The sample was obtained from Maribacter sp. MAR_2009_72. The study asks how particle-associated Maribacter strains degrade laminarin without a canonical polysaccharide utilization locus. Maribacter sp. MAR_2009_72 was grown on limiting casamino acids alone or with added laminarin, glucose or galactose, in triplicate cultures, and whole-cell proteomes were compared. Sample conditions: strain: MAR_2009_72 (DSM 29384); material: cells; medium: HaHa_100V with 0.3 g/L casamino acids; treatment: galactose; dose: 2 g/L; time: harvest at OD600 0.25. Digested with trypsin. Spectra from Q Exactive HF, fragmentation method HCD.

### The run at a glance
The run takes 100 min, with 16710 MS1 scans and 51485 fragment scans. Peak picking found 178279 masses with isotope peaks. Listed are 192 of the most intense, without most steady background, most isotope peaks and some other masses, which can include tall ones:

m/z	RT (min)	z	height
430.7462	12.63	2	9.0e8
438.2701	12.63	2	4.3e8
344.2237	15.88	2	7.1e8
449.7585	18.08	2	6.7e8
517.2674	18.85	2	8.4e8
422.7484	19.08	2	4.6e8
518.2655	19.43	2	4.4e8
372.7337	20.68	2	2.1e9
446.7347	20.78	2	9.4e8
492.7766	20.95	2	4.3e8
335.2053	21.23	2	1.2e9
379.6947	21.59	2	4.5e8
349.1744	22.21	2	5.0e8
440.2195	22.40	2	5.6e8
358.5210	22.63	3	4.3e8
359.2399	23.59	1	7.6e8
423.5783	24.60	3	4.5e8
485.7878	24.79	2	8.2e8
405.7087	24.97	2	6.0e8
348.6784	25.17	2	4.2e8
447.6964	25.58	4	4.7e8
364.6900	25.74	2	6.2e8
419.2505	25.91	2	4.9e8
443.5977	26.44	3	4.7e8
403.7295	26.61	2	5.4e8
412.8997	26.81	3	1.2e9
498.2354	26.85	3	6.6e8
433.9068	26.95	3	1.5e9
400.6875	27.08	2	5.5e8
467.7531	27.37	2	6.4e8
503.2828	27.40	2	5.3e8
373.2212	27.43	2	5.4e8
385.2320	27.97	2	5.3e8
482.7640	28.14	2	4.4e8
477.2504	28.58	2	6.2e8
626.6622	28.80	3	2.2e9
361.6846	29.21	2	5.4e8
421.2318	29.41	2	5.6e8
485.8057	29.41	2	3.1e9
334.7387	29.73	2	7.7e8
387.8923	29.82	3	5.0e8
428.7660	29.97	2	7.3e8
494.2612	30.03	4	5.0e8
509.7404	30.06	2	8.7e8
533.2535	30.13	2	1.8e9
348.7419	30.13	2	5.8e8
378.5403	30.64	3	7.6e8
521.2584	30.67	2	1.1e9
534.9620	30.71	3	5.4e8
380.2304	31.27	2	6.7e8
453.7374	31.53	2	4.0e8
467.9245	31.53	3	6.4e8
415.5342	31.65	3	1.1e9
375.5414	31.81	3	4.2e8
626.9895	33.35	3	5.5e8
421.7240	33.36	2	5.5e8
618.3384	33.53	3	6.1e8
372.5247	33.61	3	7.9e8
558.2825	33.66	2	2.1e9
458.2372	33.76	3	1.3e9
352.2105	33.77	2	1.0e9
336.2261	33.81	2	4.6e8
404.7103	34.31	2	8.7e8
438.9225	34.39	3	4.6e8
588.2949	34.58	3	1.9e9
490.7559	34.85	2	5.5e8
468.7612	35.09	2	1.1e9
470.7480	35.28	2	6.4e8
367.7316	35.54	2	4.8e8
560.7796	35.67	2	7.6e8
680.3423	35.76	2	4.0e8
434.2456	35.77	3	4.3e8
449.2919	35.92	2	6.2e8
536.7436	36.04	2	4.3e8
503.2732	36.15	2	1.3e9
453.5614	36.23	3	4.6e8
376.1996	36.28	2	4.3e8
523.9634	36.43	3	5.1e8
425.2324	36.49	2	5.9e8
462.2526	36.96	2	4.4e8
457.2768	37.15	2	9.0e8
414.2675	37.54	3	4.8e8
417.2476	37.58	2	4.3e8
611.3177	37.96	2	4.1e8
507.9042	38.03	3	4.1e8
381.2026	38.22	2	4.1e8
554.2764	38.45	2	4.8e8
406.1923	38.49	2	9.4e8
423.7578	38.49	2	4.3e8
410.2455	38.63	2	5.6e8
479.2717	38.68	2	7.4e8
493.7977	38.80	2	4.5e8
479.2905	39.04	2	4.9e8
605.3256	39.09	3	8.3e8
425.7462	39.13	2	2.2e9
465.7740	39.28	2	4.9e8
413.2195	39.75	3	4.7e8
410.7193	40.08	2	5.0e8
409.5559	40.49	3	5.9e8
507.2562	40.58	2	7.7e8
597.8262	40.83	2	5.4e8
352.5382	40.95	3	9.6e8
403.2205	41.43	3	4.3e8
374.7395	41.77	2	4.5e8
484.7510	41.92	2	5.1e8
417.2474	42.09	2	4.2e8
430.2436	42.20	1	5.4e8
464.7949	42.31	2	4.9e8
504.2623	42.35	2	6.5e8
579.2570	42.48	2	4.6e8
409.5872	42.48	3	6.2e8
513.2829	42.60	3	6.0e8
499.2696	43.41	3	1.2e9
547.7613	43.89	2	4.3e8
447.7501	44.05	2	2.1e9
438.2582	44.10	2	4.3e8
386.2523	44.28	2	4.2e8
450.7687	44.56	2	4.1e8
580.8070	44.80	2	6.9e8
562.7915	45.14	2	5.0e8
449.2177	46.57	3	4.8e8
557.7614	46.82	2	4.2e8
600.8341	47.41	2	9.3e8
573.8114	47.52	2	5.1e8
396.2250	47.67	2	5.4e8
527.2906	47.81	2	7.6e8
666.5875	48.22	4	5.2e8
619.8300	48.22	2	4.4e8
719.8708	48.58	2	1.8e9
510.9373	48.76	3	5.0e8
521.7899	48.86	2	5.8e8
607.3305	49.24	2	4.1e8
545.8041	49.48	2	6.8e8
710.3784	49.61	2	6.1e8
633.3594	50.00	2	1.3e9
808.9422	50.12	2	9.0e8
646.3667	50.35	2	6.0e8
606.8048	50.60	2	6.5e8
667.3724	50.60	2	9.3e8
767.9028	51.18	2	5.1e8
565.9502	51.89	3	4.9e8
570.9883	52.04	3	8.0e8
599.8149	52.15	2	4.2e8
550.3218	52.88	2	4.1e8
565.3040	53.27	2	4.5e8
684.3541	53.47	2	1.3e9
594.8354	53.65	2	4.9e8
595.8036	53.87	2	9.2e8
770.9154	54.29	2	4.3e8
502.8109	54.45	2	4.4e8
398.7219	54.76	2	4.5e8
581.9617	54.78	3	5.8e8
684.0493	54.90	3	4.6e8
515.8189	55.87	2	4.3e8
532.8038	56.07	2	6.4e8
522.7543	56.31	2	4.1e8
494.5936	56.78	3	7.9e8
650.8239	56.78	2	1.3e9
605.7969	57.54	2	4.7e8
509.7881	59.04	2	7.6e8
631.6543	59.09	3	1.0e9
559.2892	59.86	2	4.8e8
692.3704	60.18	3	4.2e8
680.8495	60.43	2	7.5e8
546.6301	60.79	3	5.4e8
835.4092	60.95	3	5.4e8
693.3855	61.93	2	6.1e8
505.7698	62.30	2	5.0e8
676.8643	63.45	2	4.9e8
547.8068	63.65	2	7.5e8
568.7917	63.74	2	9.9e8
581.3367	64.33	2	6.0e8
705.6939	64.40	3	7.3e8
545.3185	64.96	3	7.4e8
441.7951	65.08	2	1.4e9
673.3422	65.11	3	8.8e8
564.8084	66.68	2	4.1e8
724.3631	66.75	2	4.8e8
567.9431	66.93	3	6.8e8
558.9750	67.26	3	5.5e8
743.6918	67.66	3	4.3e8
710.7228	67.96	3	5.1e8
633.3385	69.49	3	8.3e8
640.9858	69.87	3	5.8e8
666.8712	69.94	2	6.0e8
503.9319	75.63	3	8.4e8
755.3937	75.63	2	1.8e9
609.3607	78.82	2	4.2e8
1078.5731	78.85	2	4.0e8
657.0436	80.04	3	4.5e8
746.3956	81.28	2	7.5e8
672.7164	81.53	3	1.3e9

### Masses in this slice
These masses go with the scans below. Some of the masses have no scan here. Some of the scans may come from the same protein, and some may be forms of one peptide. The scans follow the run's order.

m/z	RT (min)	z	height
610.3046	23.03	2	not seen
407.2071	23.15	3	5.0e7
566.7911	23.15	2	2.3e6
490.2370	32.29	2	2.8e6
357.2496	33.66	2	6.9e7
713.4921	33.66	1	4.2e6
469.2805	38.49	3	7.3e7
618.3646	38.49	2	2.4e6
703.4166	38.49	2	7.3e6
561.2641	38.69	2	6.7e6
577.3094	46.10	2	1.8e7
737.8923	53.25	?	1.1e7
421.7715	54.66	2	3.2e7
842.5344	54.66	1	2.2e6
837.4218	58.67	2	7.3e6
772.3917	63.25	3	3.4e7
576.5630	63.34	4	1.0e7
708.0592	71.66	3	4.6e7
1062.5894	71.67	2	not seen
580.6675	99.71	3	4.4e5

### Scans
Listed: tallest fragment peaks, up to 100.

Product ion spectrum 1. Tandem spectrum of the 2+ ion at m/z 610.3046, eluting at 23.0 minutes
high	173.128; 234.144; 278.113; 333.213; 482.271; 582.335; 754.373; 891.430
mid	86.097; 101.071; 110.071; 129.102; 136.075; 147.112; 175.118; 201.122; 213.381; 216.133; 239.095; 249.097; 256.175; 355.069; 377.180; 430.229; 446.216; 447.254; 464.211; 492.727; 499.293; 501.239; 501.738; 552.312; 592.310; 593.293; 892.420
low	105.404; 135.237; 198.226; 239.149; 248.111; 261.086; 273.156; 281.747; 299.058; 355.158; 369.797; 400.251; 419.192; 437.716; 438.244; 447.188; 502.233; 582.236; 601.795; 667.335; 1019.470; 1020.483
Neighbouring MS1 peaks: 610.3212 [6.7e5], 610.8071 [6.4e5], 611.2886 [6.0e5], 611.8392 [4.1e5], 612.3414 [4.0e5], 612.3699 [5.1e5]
Peak labels:
imm. L/I	86.097
imm. Q	101.071
imm. H	110.071
imm. Y	136.075
a2+	173.128
y1+	175.118
b2+	201.122
y7++	446.216
b8-NH3++	464.211
y8-H2O++	501.239
y8-NH3++	501.738
y4+	552.312
parent-NH3++	601.795
y5+	667.335
y6+	754.373
y7+	891.430
y8+	1019.470
Ranked matches:
* SLQHSDYITR 0.99
Protein: Cell division protein FtsA (ftsA, A0A1H4JFH8, Maribacter dokdonensis)

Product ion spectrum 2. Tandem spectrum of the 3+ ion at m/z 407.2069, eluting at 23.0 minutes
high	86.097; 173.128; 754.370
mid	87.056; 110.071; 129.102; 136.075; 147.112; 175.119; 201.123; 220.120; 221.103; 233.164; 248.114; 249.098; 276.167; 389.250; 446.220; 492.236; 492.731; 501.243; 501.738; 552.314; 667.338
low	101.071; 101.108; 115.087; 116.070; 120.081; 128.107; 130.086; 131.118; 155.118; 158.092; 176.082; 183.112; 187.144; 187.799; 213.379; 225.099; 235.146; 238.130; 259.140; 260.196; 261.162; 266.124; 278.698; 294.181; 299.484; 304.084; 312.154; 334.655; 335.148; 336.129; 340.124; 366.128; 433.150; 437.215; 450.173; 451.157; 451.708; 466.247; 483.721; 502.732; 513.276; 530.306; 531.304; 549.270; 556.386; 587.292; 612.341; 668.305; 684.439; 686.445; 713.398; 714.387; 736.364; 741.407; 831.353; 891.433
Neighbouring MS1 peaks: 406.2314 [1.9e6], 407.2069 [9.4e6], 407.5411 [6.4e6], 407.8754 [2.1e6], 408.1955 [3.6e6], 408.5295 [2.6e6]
The same neutral mass as scan 1, in a different charge state and at about the same time. Shared peaks include that scan's b2+, y1+, y4+, y5+, y6+, y7+ and y7++.
Peak labels:
imm. L/I	86.097
imm. Q	101.071
imm. H	110.071
imm. Y	136.075
y1-NH3+	158.092
a2+	173.128
y1+	175.119
b2-H2O+	183.112
b2+	201.123
internal HS	225.099
internal QH-CO	238.130
y2-NH3+	259.140
internal QH	266.124
y2+	276.167
b3-NH3+	312.154
b6++	334.655
internal HSD	340.124
internal SDY	366.128
y3+	389.250
y7-H2O++	437.215
y7++	446.220
b4+	466.247
y8-H2O++	501.243
y8-NH3++	501.738
y4+	552.314
y5+	667.338
b6+	668.305
y6-H2O+	736.364
y6+	754.370
b7+	831.353
y7+	891.433
Ranked matches:
* SLQHSDYITR 0.99
Protein: Cell division protein FtsA (ftsA, A0A1H4JFH8, Maribacter dokdonensis)

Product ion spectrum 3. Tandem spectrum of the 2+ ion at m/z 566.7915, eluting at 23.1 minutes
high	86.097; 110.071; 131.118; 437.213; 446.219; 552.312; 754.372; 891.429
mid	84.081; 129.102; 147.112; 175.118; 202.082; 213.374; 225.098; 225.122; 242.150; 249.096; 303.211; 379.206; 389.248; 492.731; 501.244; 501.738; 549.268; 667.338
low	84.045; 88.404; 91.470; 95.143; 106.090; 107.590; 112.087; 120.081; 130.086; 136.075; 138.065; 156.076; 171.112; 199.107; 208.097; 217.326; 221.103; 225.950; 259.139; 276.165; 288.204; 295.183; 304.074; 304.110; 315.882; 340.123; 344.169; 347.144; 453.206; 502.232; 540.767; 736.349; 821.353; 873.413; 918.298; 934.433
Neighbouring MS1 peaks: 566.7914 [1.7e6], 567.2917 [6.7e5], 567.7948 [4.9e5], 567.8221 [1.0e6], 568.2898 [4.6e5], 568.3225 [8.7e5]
Relative to scan 1, this peptide measures about 87.03 Da lighter. Recurring here: that scan's y1+, y4+, y5+, y6+, y7+ and y7++.
Peak labels:
imm. Q-NH3	84.045
imm. L/I	86.097
imm. H	110.071
imm. R-NH3	112.087
imm. Y	136.075
y1+	175.118
internal HS	225.098
b2-NH3+	225.122
b2+	242.150
y2-NH3+	259.139
y2+	276.165
internal HSD	340.123
b3+	379.206
y3+	389.248
y7-H2O++	437.213
y7++	446.219
y8-H2O++	501.244
y8-NH3++	501.738
y4+	552.312
y5+	667.338
y6-H2O+	736.349
y6+	754.372
y7-H2O+	873.413
y7+	891.429
Ranked matches:
* LQHSDYITR 0.99
Protein: Cell division protein FtsA (ftsA, A0A1H4JFH8, Maribacter dokdonensis)

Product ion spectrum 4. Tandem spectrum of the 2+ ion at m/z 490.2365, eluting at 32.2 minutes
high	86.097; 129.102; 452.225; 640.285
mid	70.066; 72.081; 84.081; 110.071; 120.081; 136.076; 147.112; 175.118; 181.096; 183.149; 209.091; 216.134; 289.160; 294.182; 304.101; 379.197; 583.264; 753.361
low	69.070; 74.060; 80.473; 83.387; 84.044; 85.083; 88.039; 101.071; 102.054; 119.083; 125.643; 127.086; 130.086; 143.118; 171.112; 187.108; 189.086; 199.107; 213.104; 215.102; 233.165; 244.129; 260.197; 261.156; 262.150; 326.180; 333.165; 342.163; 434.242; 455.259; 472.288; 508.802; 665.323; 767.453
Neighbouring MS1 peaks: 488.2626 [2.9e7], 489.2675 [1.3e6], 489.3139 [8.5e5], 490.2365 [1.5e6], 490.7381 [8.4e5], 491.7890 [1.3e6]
Peak labels:
imm. P	70.066
imm. E-H2O	84.044
imm. L/I	86.097
a1+	102.054
imm. Y	136.076
internal IG-CO	143.118
internal IG	171.112
y1+	175.118
a2+	199.107
b2-H2O+	209.091
y3+	289.160
b4-H2O+	379.197
y4+	452.225
y5+	583.264
y6+	640.285
y7+	753.361
Ranked matches:
* EPIGMYGGR 0.95
Protein: Cell division protein FtsA (ftsA, A0A1H4JFH8, Maribacter dokdonensis)

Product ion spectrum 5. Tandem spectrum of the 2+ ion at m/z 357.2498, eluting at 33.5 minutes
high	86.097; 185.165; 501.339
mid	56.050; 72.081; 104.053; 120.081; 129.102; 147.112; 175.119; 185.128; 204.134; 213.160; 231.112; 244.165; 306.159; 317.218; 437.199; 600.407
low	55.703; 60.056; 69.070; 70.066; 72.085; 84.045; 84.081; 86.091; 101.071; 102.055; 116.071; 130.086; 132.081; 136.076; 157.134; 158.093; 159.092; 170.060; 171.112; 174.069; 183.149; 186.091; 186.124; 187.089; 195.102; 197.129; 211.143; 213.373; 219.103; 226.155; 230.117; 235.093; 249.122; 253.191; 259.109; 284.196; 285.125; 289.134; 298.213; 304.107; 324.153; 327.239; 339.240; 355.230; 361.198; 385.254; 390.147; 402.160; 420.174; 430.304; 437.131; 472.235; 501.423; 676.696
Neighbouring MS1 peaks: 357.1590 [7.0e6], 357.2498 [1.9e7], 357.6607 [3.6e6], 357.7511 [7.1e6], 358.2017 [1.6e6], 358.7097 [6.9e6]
Peak labels:
imm. V	72.081
imm. K-NH3	84.081
imm. L/I	86.097
y1-H2O+	129.102
y1-NH3+	130.086
y1+	147.112
internal AI-CO	157.134
internal VA	171.112
internal AI	185.128
a2+	185.165
y2-H2O+	186.124
y2+	204.134
b2+	213.160
b3+	284.196
internal AII	298.213
y3+	317.218
y4+	430.304
y5+	501.339
y6+	600.407
Ranked matches:
* IVAIIGK 0.99
Protein: Cell division protein FtsA (ftsA, A0A1H4JFH8, Maribacter dokdonensis)

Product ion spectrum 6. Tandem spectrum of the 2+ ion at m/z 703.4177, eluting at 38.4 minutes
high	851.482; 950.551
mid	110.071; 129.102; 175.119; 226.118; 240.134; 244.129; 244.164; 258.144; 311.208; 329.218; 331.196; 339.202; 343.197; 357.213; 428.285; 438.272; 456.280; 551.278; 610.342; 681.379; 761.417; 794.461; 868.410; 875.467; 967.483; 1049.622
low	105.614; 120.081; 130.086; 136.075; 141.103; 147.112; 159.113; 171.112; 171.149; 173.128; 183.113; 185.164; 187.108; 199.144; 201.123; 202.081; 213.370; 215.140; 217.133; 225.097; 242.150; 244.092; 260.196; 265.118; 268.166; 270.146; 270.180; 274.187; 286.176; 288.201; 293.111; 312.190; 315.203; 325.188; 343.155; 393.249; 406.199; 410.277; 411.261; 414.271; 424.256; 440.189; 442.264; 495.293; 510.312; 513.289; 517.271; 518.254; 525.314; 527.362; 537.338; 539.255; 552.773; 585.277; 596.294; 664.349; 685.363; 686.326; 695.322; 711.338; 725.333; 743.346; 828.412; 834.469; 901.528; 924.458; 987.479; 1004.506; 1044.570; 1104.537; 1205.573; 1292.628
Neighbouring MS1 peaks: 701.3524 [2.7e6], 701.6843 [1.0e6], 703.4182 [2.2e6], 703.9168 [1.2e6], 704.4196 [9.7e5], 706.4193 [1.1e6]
Peak labels:
imm. H	110.071
internal SV-CO	159.113
b2+	171.112
internal VV-CO	171.149
y1+	175.119
internal SV	187.108
internal VV	199.144
internal GSV-H2O	226.118
b3-H2O+	240.134
internal GIA	242.150
internal GSV	244.129
b3+	258.144
internal SVV-H2O	268.166
internal VGI	270.180
internal SVV	286.176
y2+	288.201
a4+	329.218
b4-H2O+	339.202
internal GSVV	343.197
b4+	357.213
a5+	428.285
b5-H2O+	438.272
b5+	456.280
y10++	525.314
b6-H2O+	537.338
y5+	610.342
y6-NH3+	664.349
y6+	681.379
y7+	794.461
y8+	851.482
y9+	950.551
y10+	1049.622
Ranked matches:
* IGSVVVGIAGQHIR 0.99
Protein: Cell division protein FtsA (ftsA, A0A1H4JFH8, Maribacter dokdonensis)

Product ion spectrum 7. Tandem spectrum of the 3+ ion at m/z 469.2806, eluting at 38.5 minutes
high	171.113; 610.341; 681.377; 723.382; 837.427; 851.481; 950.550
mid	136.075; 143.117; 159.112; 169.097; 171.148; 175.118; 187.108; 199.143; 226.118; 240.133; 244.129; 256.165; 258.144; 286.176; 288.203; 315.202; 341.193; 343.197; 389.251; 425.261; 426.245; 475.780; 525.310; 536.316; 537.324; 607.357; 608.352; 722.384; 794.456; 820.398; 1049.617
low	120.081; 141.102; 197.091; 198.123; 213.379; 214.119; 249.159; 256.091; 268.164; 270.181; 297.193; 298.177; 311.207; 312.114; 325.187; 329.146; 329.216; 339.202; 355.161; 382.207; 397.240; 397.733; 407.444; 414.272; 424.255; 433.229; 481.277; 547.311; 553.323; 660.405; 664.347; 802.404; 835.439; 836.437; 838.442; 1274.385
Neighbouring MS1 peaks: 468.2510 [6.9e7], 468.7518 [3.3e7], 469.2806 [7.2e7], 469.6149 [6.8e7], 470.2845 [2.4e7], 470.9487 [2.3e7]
The same neutral mass as scan 6, in a different charge state and at about the same time. Recurring here: scan 6's y2+, y5+, y6+, y7+, y8+, y9+, y10+ and y10++.
Peak labels:
a2+	143.117
internal SV-CO	159.112
internal SV-H2O	169.097
b2+	171.113
internal VV-CO	171.148
y1+	175.118
internal SV	187.108
internal VV	199.143
internal GSV-H2O	226.118
b3-H2O+	240.133
internal GSV	244.129
internal VVG	256.165
b3+	258.144
internal SVV-H2O	268.164
internal VGI	270.181
internal SVV	286.176
y2+	288.203
b4-H2O+	339.202
y6++	341.193
internal GSVV	343.197
y7++	397.733
y3+	425.261
y8++	426.245
y9++	475.780
y10++	525.310
y4+	553.323
b13-H2O++	607.357
y5+	610.341
y6-NH3+	664.347
y6+	681.377
y7+	794.456
y8+	851.481
y9+	950.550
y10+	1049.617
Ranked matches:
* IGSVVVGIAGQHIR 0.99
Protein: Cell division protein FtsA (ftsA, A0A1H4JFH8, Maribacter dokdonensis)

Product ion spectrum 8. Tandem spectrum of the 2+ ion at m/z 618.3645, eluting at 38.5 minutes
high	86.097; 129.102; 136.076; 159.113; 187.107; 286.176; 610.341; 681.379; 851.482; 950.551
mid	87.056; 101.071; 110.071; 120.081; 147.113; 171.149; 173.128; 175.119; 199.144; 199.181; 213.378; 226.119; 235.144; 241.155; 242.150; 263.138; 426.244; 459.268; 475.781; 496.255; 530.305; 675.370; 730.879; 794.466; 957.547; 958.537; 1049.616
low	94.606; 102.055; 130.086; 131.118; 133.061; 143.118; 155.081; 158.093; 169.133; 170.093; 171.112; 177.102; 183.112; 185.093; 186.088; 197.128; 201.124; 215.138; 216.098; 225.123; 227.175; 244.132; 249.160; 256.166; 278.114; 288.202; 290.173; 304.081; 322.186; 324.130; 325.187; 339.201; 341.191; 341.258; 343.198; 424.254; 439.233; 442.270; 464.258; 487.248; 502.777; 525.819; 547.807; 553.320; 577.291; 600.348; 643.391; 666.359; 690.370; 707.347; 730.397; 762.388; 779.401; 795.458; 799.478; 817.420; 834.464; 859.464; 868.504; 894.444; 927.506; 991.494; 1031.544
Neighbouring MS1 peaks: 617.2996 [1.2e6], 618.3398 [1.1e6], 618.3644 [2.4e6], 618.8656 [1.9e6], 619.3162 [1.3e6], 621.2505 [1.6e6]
Against scan 7, this peptide measures about 170.11 Da lighter. The two peak together, so the shorter may have broken off the longer in the ion source. Shared peaks include scan 7's y6+, y6++, y7+, y8+, y8++, y9+, y9++ and y10+.
Peak labels:
imm. L/I	86.097
imm. Q	101.071
imm. H	110.071
internal GI-CO	143.118
y1-NH3+	158.093
a2+	159.113
internal GI	171.112
internal VV-CO	171.149
y1+	175.119
internal GQ	186.088
b2+	187.107
internal VV	199.144
internal GIA	242.150
internal VVG	256.166
b3+	286.176
y2+	288.202
y6++	341.191
b5-H2O+	424.254
y8++	426.244
b5+	442.270
y9++	475.781
y4+	553.320
y5+	610.341
y6+	681.379
y7+	794.466
y8-NH3+	834.464
y8+	851.482
y9+	950.551
y10+	1049.616
Ranked matches:
* SVVVGIAGQHIR 0.99
Protein: Cell division protein FtsA (ftsA, A0A1H4JFH8, Maribacter dokdonensis)

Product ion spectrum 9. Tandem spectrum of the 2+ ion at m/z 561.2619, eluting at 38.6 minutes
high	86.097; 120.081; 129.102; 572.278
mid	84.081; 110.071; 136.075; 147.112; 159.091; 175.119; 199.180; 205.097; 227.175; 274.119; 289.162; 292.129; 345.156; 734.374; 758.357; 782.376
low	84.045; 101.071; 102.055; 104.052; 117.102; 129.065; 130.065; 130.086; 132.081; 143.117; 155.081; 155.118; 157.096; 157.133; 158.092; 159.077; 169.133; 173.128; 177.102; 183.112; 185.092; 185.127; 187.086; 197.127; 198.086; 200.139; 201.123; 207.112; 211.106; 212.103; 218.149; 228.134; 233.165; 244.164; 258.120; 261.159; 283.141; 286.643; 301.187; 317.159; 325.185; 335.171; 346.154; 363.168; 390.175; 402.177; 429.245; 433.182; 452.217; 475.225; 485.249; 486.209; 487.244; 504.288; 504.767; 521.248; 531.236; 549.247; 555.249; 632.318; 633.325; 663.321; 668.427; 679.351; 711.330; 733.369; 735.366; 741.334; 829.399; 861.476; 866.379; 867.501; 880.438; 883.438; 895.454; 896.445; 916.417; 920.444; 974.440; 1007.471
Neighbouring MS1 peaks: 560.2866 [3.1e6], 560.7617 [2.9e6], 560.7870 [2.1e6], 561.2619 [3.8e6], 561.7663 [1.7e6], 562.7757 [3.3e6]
Peak labels:
imm. E-H2O	84.045
imm. E	102.055
imm. F	120.081
internal PG	155.081
y1-NH3+	158.092
internal SA	159.077
imm. W	159.091
y1+	175.119
a2+	177.102
b2-H2O+	187.086
b2+	205.097
b3-H2O+	274.119
y5++	286.643
y2+	289.162
b3+	292.129
a4+	335.171
b4-H2O+	345.156
b4+	363.168
internal GSAW	402.177
y4+	475.225
a5+	521.248
b5-H2O+	531.236
b5+	549.247
y5-NH3+	555.249
y5+	572.278
y6-NH3+	741.334
y6+	758.357
y7+	829.399
Ranked matches:
* FGSAWPGENR as its M+1 isotope 0.99
Protein: Cell division protein FtsA (ftsA, A0A1H4JFH8, Maribacter dokdonensis)

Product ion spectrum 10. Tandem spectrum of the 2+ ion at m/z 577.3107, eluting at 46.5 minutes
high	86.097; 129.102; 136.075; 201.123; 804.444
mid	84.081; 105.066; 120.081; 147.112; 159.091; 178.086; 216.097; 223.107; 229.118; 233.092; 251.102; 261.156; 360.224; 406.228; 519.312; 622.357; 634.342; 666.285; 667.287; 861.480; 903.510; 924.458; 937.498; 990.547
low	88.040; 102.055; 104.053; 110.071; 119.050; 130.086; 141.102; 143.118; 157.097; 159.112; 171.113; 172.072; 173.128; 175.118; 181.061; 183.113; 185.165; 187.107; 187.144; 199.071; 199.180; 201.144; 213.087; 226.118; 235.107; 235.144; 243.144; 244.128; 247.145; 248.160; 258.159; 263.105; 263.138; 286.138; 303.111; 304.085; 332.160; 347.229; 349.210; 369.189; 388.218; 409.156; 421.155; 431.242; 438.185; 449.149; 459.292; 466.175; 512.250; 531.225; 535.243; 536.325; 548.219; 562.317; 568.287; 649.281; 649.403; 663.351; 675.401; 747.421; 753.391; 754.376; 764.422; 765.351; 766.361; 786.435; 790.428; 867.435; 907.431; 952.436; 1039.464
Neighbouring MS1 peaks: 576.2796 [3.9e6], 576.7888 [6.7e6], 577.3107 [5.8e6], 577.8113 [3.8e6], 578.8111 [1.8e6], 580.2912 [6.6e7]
Peak labels:
imm. K-NH3	84.081
imm. L/I	86.097
imm. D	88.040
y1-H2O+	129.102
y1-NH3+	130.086
imm. Y	136.075
y1+	147.112
a2+	223.107
internal SVG-H2O	226.118
b2-H2O+	233.092
internal SVG	244.128
y2+	248.160
b2+	251.102
internal GLD	286.138
b3-H2O+	332.160
y3+	349.210
y4-H2O+	388.218
y4+	406.228
y5+	519.312
y6+	634.342
y7+	747.421
y8-H2O+	786.435
y8+	804.444
y9+	903.510
y10+	990.547
Ranked matches:
* YSVGLDIGTTK 0.99
Protein: Cell division protein FtsA (ftsA, A0A1H4JFH8, Maribacter dokdonensis)

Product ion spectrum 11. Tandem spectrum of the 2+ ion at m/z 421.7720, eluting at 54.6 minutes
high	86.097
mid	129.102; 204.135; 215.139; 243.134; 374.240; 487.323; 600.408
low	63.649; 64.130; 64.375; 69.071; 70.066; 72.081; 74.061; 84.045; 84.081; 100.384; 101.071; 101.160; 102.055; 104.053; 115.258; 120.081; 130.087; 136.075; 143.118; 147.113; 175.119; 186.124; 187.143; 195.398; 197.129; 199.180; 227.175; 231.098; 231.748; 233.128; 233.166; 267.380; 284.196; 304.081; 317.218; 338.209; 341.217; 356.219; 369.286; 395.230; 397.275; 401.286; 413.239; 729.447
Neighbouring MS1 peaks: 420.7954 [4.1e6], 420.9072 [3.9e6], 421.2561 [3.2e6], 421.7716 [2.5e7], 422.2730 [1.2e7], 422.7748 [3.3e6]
Peak labels:
imm. E-H2O	84.045
imm. K-NH3	84.081
imm. L/I	86.097
imm. E	102.055
y1-H2O+	129.102
y1-NH3+	130.087
y1+	147.113
y2-H2O+	186.124
internal IL-CO	199.180
y2+	204.135
a2+	215.139
internal IL	227.175
b2+	243.134
internal ILG	284.196
y3+	317.218
b3-H2O+	338.209
internal LGIG	341.217
b3+	356.219
y4+	374.240
internal EILG	413.239
y5+	487.323
y6+	600.408
y7+	729.447
Ranked matches:
* IEILGIGK 0.99
Protein: Cell division protein FtsA (ftsA, A0A1H4JFH8, Maribacter dokdonensis)

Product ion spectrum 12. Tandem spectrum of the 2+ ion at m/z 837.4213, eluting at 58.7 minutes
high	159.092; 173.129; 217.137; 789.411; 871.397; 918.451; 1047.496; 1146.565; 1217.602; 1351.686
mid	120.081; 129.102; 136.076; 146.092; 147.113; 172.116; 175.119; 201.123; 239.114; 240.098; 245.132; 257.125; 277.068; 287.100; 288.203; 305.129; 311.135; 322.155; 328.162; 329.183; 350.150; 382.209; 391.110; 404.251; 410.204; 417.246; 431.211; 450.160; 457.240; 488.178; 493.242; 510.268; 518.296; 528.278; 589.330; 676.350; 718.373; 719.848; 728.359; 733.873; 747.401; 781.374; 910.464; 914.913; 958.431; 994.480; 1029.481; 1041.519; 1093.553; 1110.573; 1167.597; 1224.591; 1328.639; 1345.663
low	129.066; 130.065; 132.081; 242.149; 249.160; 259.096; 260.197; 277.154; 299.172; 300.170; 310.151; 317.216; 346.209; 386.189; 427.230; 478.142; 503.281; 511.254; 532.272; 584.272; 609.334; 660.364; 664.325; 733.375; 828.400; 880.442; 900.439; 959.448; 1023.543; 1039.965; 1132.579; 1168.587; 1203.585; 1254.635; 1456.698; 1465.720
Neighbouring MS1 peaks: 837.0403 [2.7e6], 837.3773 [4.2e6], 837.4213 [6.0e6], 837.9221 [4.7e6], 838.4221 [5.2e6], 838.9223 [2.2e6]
Peak labels:
y1-H2O+	129.102
y1+	147.113
a2+	173.129
b2+	201.123
internal IQ	242.149
internal QQ	257.125
y2+	260.197
internal QAV	299.172
y3+	317.216
internal QQA	328.162
b3+	329.183
y4+	404.251
internal QQAV	427.230
b4+	457.240
b5-H2O+	510.268
b5-NH3+	511.254
y5+	518.296
b5+	528.278
y6+	589.330
b6-H2O+	609.334
y13-H2O++	664.325
y7+	718.373
y14-H2O++	728.359
y8+	789.411
y9-H2O+	900.439
y9+	918.451
y10-H2O+	1029.481
y10+	1047.496
y11+	1146.565
y12+	1217.602
y13-NH3+	1328.639
y13+	1345.663
y14-NH3+	1456.698
Ranked matches:
* SIQQAVEEAEANSGLK 0.99
Protein: Cell division protein FtsA (ftsA, A0A1H4JFH8, Maribacter dokdonensis)

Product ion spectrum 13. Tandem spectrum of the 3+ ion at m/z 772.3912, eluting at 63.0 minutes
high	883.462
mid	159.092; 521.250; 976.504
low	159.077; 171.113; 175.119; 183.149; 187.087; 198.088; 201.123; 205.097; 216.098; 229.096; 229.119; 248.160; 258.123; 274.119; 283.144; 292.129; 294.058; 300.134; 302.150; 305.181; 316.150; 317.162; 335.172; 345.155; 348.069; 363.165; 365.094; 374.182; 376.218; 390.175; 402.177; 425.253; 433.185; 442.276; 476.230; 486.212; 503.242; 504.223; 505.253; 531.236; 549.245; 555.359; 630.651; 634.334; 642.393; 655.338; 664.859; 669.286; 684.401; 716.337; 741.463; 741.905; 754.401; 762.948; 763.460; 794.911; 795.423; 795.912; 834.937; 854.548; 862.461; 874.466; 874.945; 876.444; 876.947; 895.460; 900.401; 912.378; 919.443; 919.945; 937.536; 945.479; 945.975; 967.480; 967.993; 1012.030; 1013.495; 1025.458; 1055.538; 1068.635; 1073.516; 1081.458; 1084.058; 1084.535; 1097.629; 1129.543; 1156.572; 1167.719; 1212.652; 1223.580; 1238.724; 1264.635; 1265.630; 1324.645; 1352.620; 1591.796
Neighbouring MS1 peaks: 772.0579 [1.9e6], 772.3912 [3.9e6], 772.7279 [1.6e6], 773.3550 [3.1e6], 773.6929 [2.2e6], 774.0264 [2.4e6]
Peak labels:
internal SA	159.077
imm. W	159.092
internal GL	171.113
y1+	175.119
b2-H2O+	187.087
internal GSA-H2O	198.088
internal SI	201.123
b2+	205.097
internal GSA	216.098
internal AW	258.123
b3-H2O+	274.119
b3+	292.129
a4+	335.172
b4-H2O+	345.155
b4+	363.165
internal GSAW	402.177
y4-NH3+	425.253
y4+	442.276
a5+	521.250
b5-H2O+	531.236
b5+	549.245
y5+	555.359
y6+	642.393
y7+	741.463
y13++	741.905
y15++	834.937
y8+	854.548
y16-H2O++	874.466
y16-NH3++	874.945
y16++	883.462
y17-NH3++	967.993
y17++	976.504
y18++	1012.030
y19++	1055.538
y20++	1084.058
y10+	1097.629
y11+	1212.652
Ranked matches:
* FGSAWPGENRDNEIVSIPGLR as its M+1 isotope 0.99
Protein: Cell division protein FtsA (ftsA, A0A1H4JFH8, Maribacter dokdonensis)

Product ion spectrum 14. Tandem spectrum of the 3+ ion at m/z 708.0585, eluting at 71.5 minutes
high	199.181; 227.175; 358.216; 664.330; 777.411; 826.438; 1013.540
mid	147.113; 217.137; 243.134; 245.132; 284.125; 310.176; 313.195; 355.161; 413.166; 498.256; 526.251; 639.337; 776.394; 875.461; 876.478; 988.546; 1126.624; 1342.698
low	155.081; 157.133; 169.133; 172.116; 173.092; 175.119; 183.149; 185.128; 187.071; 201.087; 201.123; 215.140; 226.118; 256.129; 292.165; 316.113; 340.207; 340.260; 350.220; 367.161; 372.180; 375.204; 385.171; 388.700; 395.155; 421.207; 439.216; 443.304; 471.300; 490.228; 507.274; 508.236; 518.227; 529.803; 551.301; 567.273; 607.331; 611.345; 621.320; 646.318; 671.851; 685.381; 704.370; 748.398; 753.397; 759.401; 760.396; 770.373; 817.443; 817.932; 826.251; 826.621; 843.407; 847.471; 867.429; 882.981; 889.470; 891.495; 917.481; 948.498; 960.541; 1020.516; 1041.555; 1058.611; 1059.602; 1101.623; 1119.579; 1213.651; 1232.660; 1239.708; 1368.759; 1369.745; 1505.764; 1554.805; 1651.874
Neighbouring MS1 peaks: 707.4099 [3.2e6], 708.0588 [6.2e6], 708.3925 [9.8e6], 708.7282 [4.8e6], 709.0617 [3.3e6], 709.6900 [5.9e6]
Peak labels:
y1+	147.113
internal PG	155.081
internal GE	187.071
a2+	199.181
internal EI-CO	215.140
internal IM-CO	217.137
internal PQ	226.118
b2+	227.175
internal EI	243.134
internal IM	245.132
internal PGE	284.125
y2-H2O+	292.165
y2+	310.176
internal GEE	316.113
b3-H2O+	340.207
internal IHV	350.220
internal PQE	355.161
b3+	358.216
internal PGEE	413.166
y3-H2O+	421.207
y3+	439.216
a4+	443.304
b4+	471.300
y8++	507.274
internal PQEY	518.227
internal PGEEI	526.251
y4+	567.273
internal PGEEII	639.337
y5-H2O+	646.318
y5+	664.330
y6-H2O+	759.401
y6+	777.411
y14-NH3++	817.932
y14++	826.438
y7+	876.478
y15++	882.981
y16++	948.498
y8+	1013.540
y9+	1126.624
y10+	1239.708
y11+	1368.759
y13+	1554.805
y14+	1651.874
Ranked matches:
* LIMLPGEEIIHVLPQEYK 0.99
Protein: Cell division protein FtsA (ftsA, A0A1H4JFH8, Maribacter dokdonensis)

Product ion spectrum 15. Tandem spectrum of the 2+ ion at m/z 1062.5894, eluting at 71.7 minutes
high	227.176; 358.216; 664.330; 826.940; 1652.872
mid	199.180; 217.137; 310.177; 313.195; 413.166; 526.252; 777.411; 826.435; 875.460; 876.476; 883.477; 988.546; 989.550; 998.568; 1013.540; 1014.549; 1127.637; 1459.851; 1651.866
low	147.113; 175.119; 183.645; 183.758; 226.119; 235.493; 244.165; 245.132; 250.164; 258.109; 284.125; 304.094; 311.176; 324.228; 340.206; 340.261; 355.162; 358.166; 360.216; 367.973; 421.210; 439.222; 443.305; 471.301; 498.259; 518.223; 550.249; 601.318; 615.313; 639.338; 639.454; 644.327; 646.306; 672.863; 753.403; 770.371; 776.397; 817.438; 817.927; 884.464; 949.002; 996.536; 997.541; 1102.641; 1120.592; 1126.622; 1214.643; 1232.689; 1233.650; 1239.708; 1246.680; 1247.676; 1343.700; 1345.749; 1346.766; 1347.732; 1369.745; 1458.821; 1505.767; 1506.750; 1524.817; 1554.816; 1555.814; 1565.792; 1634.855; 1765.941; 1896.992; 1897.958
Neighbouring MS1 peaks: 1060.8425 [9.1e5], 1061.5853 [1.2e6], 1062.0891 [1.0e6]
Peak labels:
y1+	147.113
a2+	199.180
internal IM-CO	217.137
internal PQ	226.119
b2+	227.176
internal IM	245.132
internal QE	258.109
internal PGE	284.125
y2+	310.177
b3-H2O+	340.206
internal PQE	355.162
b3+	358.216
internal PGEE	413.166
y3-H2O+	421.210
y3+	439.222
a4+	443.305
b4+	471.301
internal PQEY	518.223
internal PGEEI	526.252
y4-NH3+	550.249
internal PGEEII	639.338
y5+	664.330
y6+	777.411
y14-H2O++	817.438
y14-NH3++	817.927
y14++	826.435
y14++ isotope	826.940
y7+	876.476
b8+	883.477
b17++	988.546
b9+	996.536
b9+ isotope	997.541
y8+	1013.540
y8+ isotope	1014.549
y9+	1126.622
y10+	1239.708
b11+	1246.680
b11+ isotope	1247.676
b12+	1345.749
b13+	1458.821
y13+	1554.816
y13+ isotope	1555.814
y14-NH3+	1634.855
y14+	1651.866
y14+ isotope	1652.872
Ranked matches:
* LIMLPGEEIIHVLPQEYK as its M+2 isotope 0.99
Protein: Cell division protein FtsA (ftsA, A0A1H4JFH8, Maribacter dokdonensis)

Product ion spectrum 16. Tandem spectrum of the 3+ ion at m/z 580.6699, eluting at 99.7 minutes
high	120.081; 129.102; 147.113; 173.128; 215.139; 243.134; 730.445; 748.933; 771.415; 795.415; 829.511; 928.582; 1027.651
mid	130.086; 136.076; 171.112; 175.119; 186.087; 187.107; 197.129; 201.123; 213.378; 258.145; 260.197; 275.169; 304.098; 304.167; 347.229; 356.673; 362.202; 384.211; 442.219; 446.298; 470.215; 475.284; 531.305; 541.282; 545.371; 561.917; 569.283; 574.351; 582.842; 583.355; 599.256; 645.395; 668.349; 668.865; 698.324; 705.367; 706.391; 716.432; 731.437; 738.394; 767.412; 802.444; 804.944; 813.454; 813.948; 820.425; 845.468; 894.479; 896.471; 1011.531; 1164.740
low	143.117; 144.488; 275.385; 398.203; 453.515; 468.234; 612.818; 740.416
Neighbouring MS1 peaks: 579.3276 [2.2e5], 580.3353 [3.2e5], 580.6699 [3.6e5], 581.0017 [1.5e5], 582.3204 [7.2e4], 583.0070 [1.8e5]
Peak labels:
imm. F	120.081
y1-H2O+	129.102
y1-NH3+	130.086
y1+	147.113
internal SI-CO	173.128
internal AN	186.087
internal VS	187.107
internal SI	201.123
a2+	215.139
b2+	243.134
y2+	260.197
y3+	347.229
b6++	356.673
y4+	446.298
internal ANFH	470.215
y5+	545.371
y11-NH3++	574.351
y7+	730.445
y14-NH3++	740.416
y14++	748.933
y15-NH3++	804.944
y15++	813.454
y15++ isotope	813.948
y8+	829.511
y9+	928.582
y10+	1027.651
Ranked matches:
* LEANFHVVVGQVVSIK as its M+1 isotope 0.99
Protein: Cell division protein FtsA (ftsA, A0A1H4JFH8, Maribacter dokdonensis)

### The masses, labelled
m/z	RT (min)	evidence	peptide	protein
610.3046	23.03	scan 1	SLQHSDYITR	ftsA
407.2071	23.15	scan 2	SLQHSDYITR	ftsA
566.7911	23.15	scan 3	LQHSDYITR	ftsA
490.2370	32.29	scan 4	EPIGMYGGR	ftsA
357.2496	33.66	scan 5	IVAIIGK	ftsA
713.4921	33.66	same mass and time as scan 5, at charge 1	IVAIIGK	ftsA
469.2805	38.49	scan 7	IGSVVVGIAGQHIR	ftsA
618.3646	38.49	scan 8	SVVVGIAGQHIR	ftsA
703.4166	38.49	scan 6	IGSVVVGIAGQHIR	ftsA
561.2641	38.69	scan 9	FGSAWPGENR as its M+1 isotope	ftsA
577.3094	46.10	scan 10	YSVGLDIGTTK	ftsA
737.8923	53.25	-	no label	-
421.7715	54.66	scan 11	IEILGIGK	ftsA
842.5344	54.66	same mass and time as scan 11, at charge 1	IEILGIGK	ftsA
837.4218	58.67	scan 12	SIQQAVEEAEANSGLK	ftsA
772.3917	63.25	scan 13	FGSAWPGENRDNEIVSIPGLR as its M+1 isotope	ftsA
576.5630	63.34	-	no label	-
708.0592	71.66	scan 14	LIMLPGEEIIHVLPQEYK	ftsA
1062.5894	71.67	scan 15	LIMLPGEEIIHVLPQEYK as its M+2 isotope	ftsA
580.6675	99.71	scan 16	LEANFHVVVGQVVSIK as its M+1 isotope	ftsA

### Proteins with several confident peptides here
- Scans 1, 2, 3, 4, 5, 6, 7, 8, 9, 10, 11, 12, 13, 14, 15 and 16: 13 peptides of Cell division protein FtsA (ftsA, A0A1H4JFH8, Maribacter dokdonensis). These scans cover residues 6-23, 30-37, 57-96, 118-135, 144-168 and 260-280 of its 444 residues.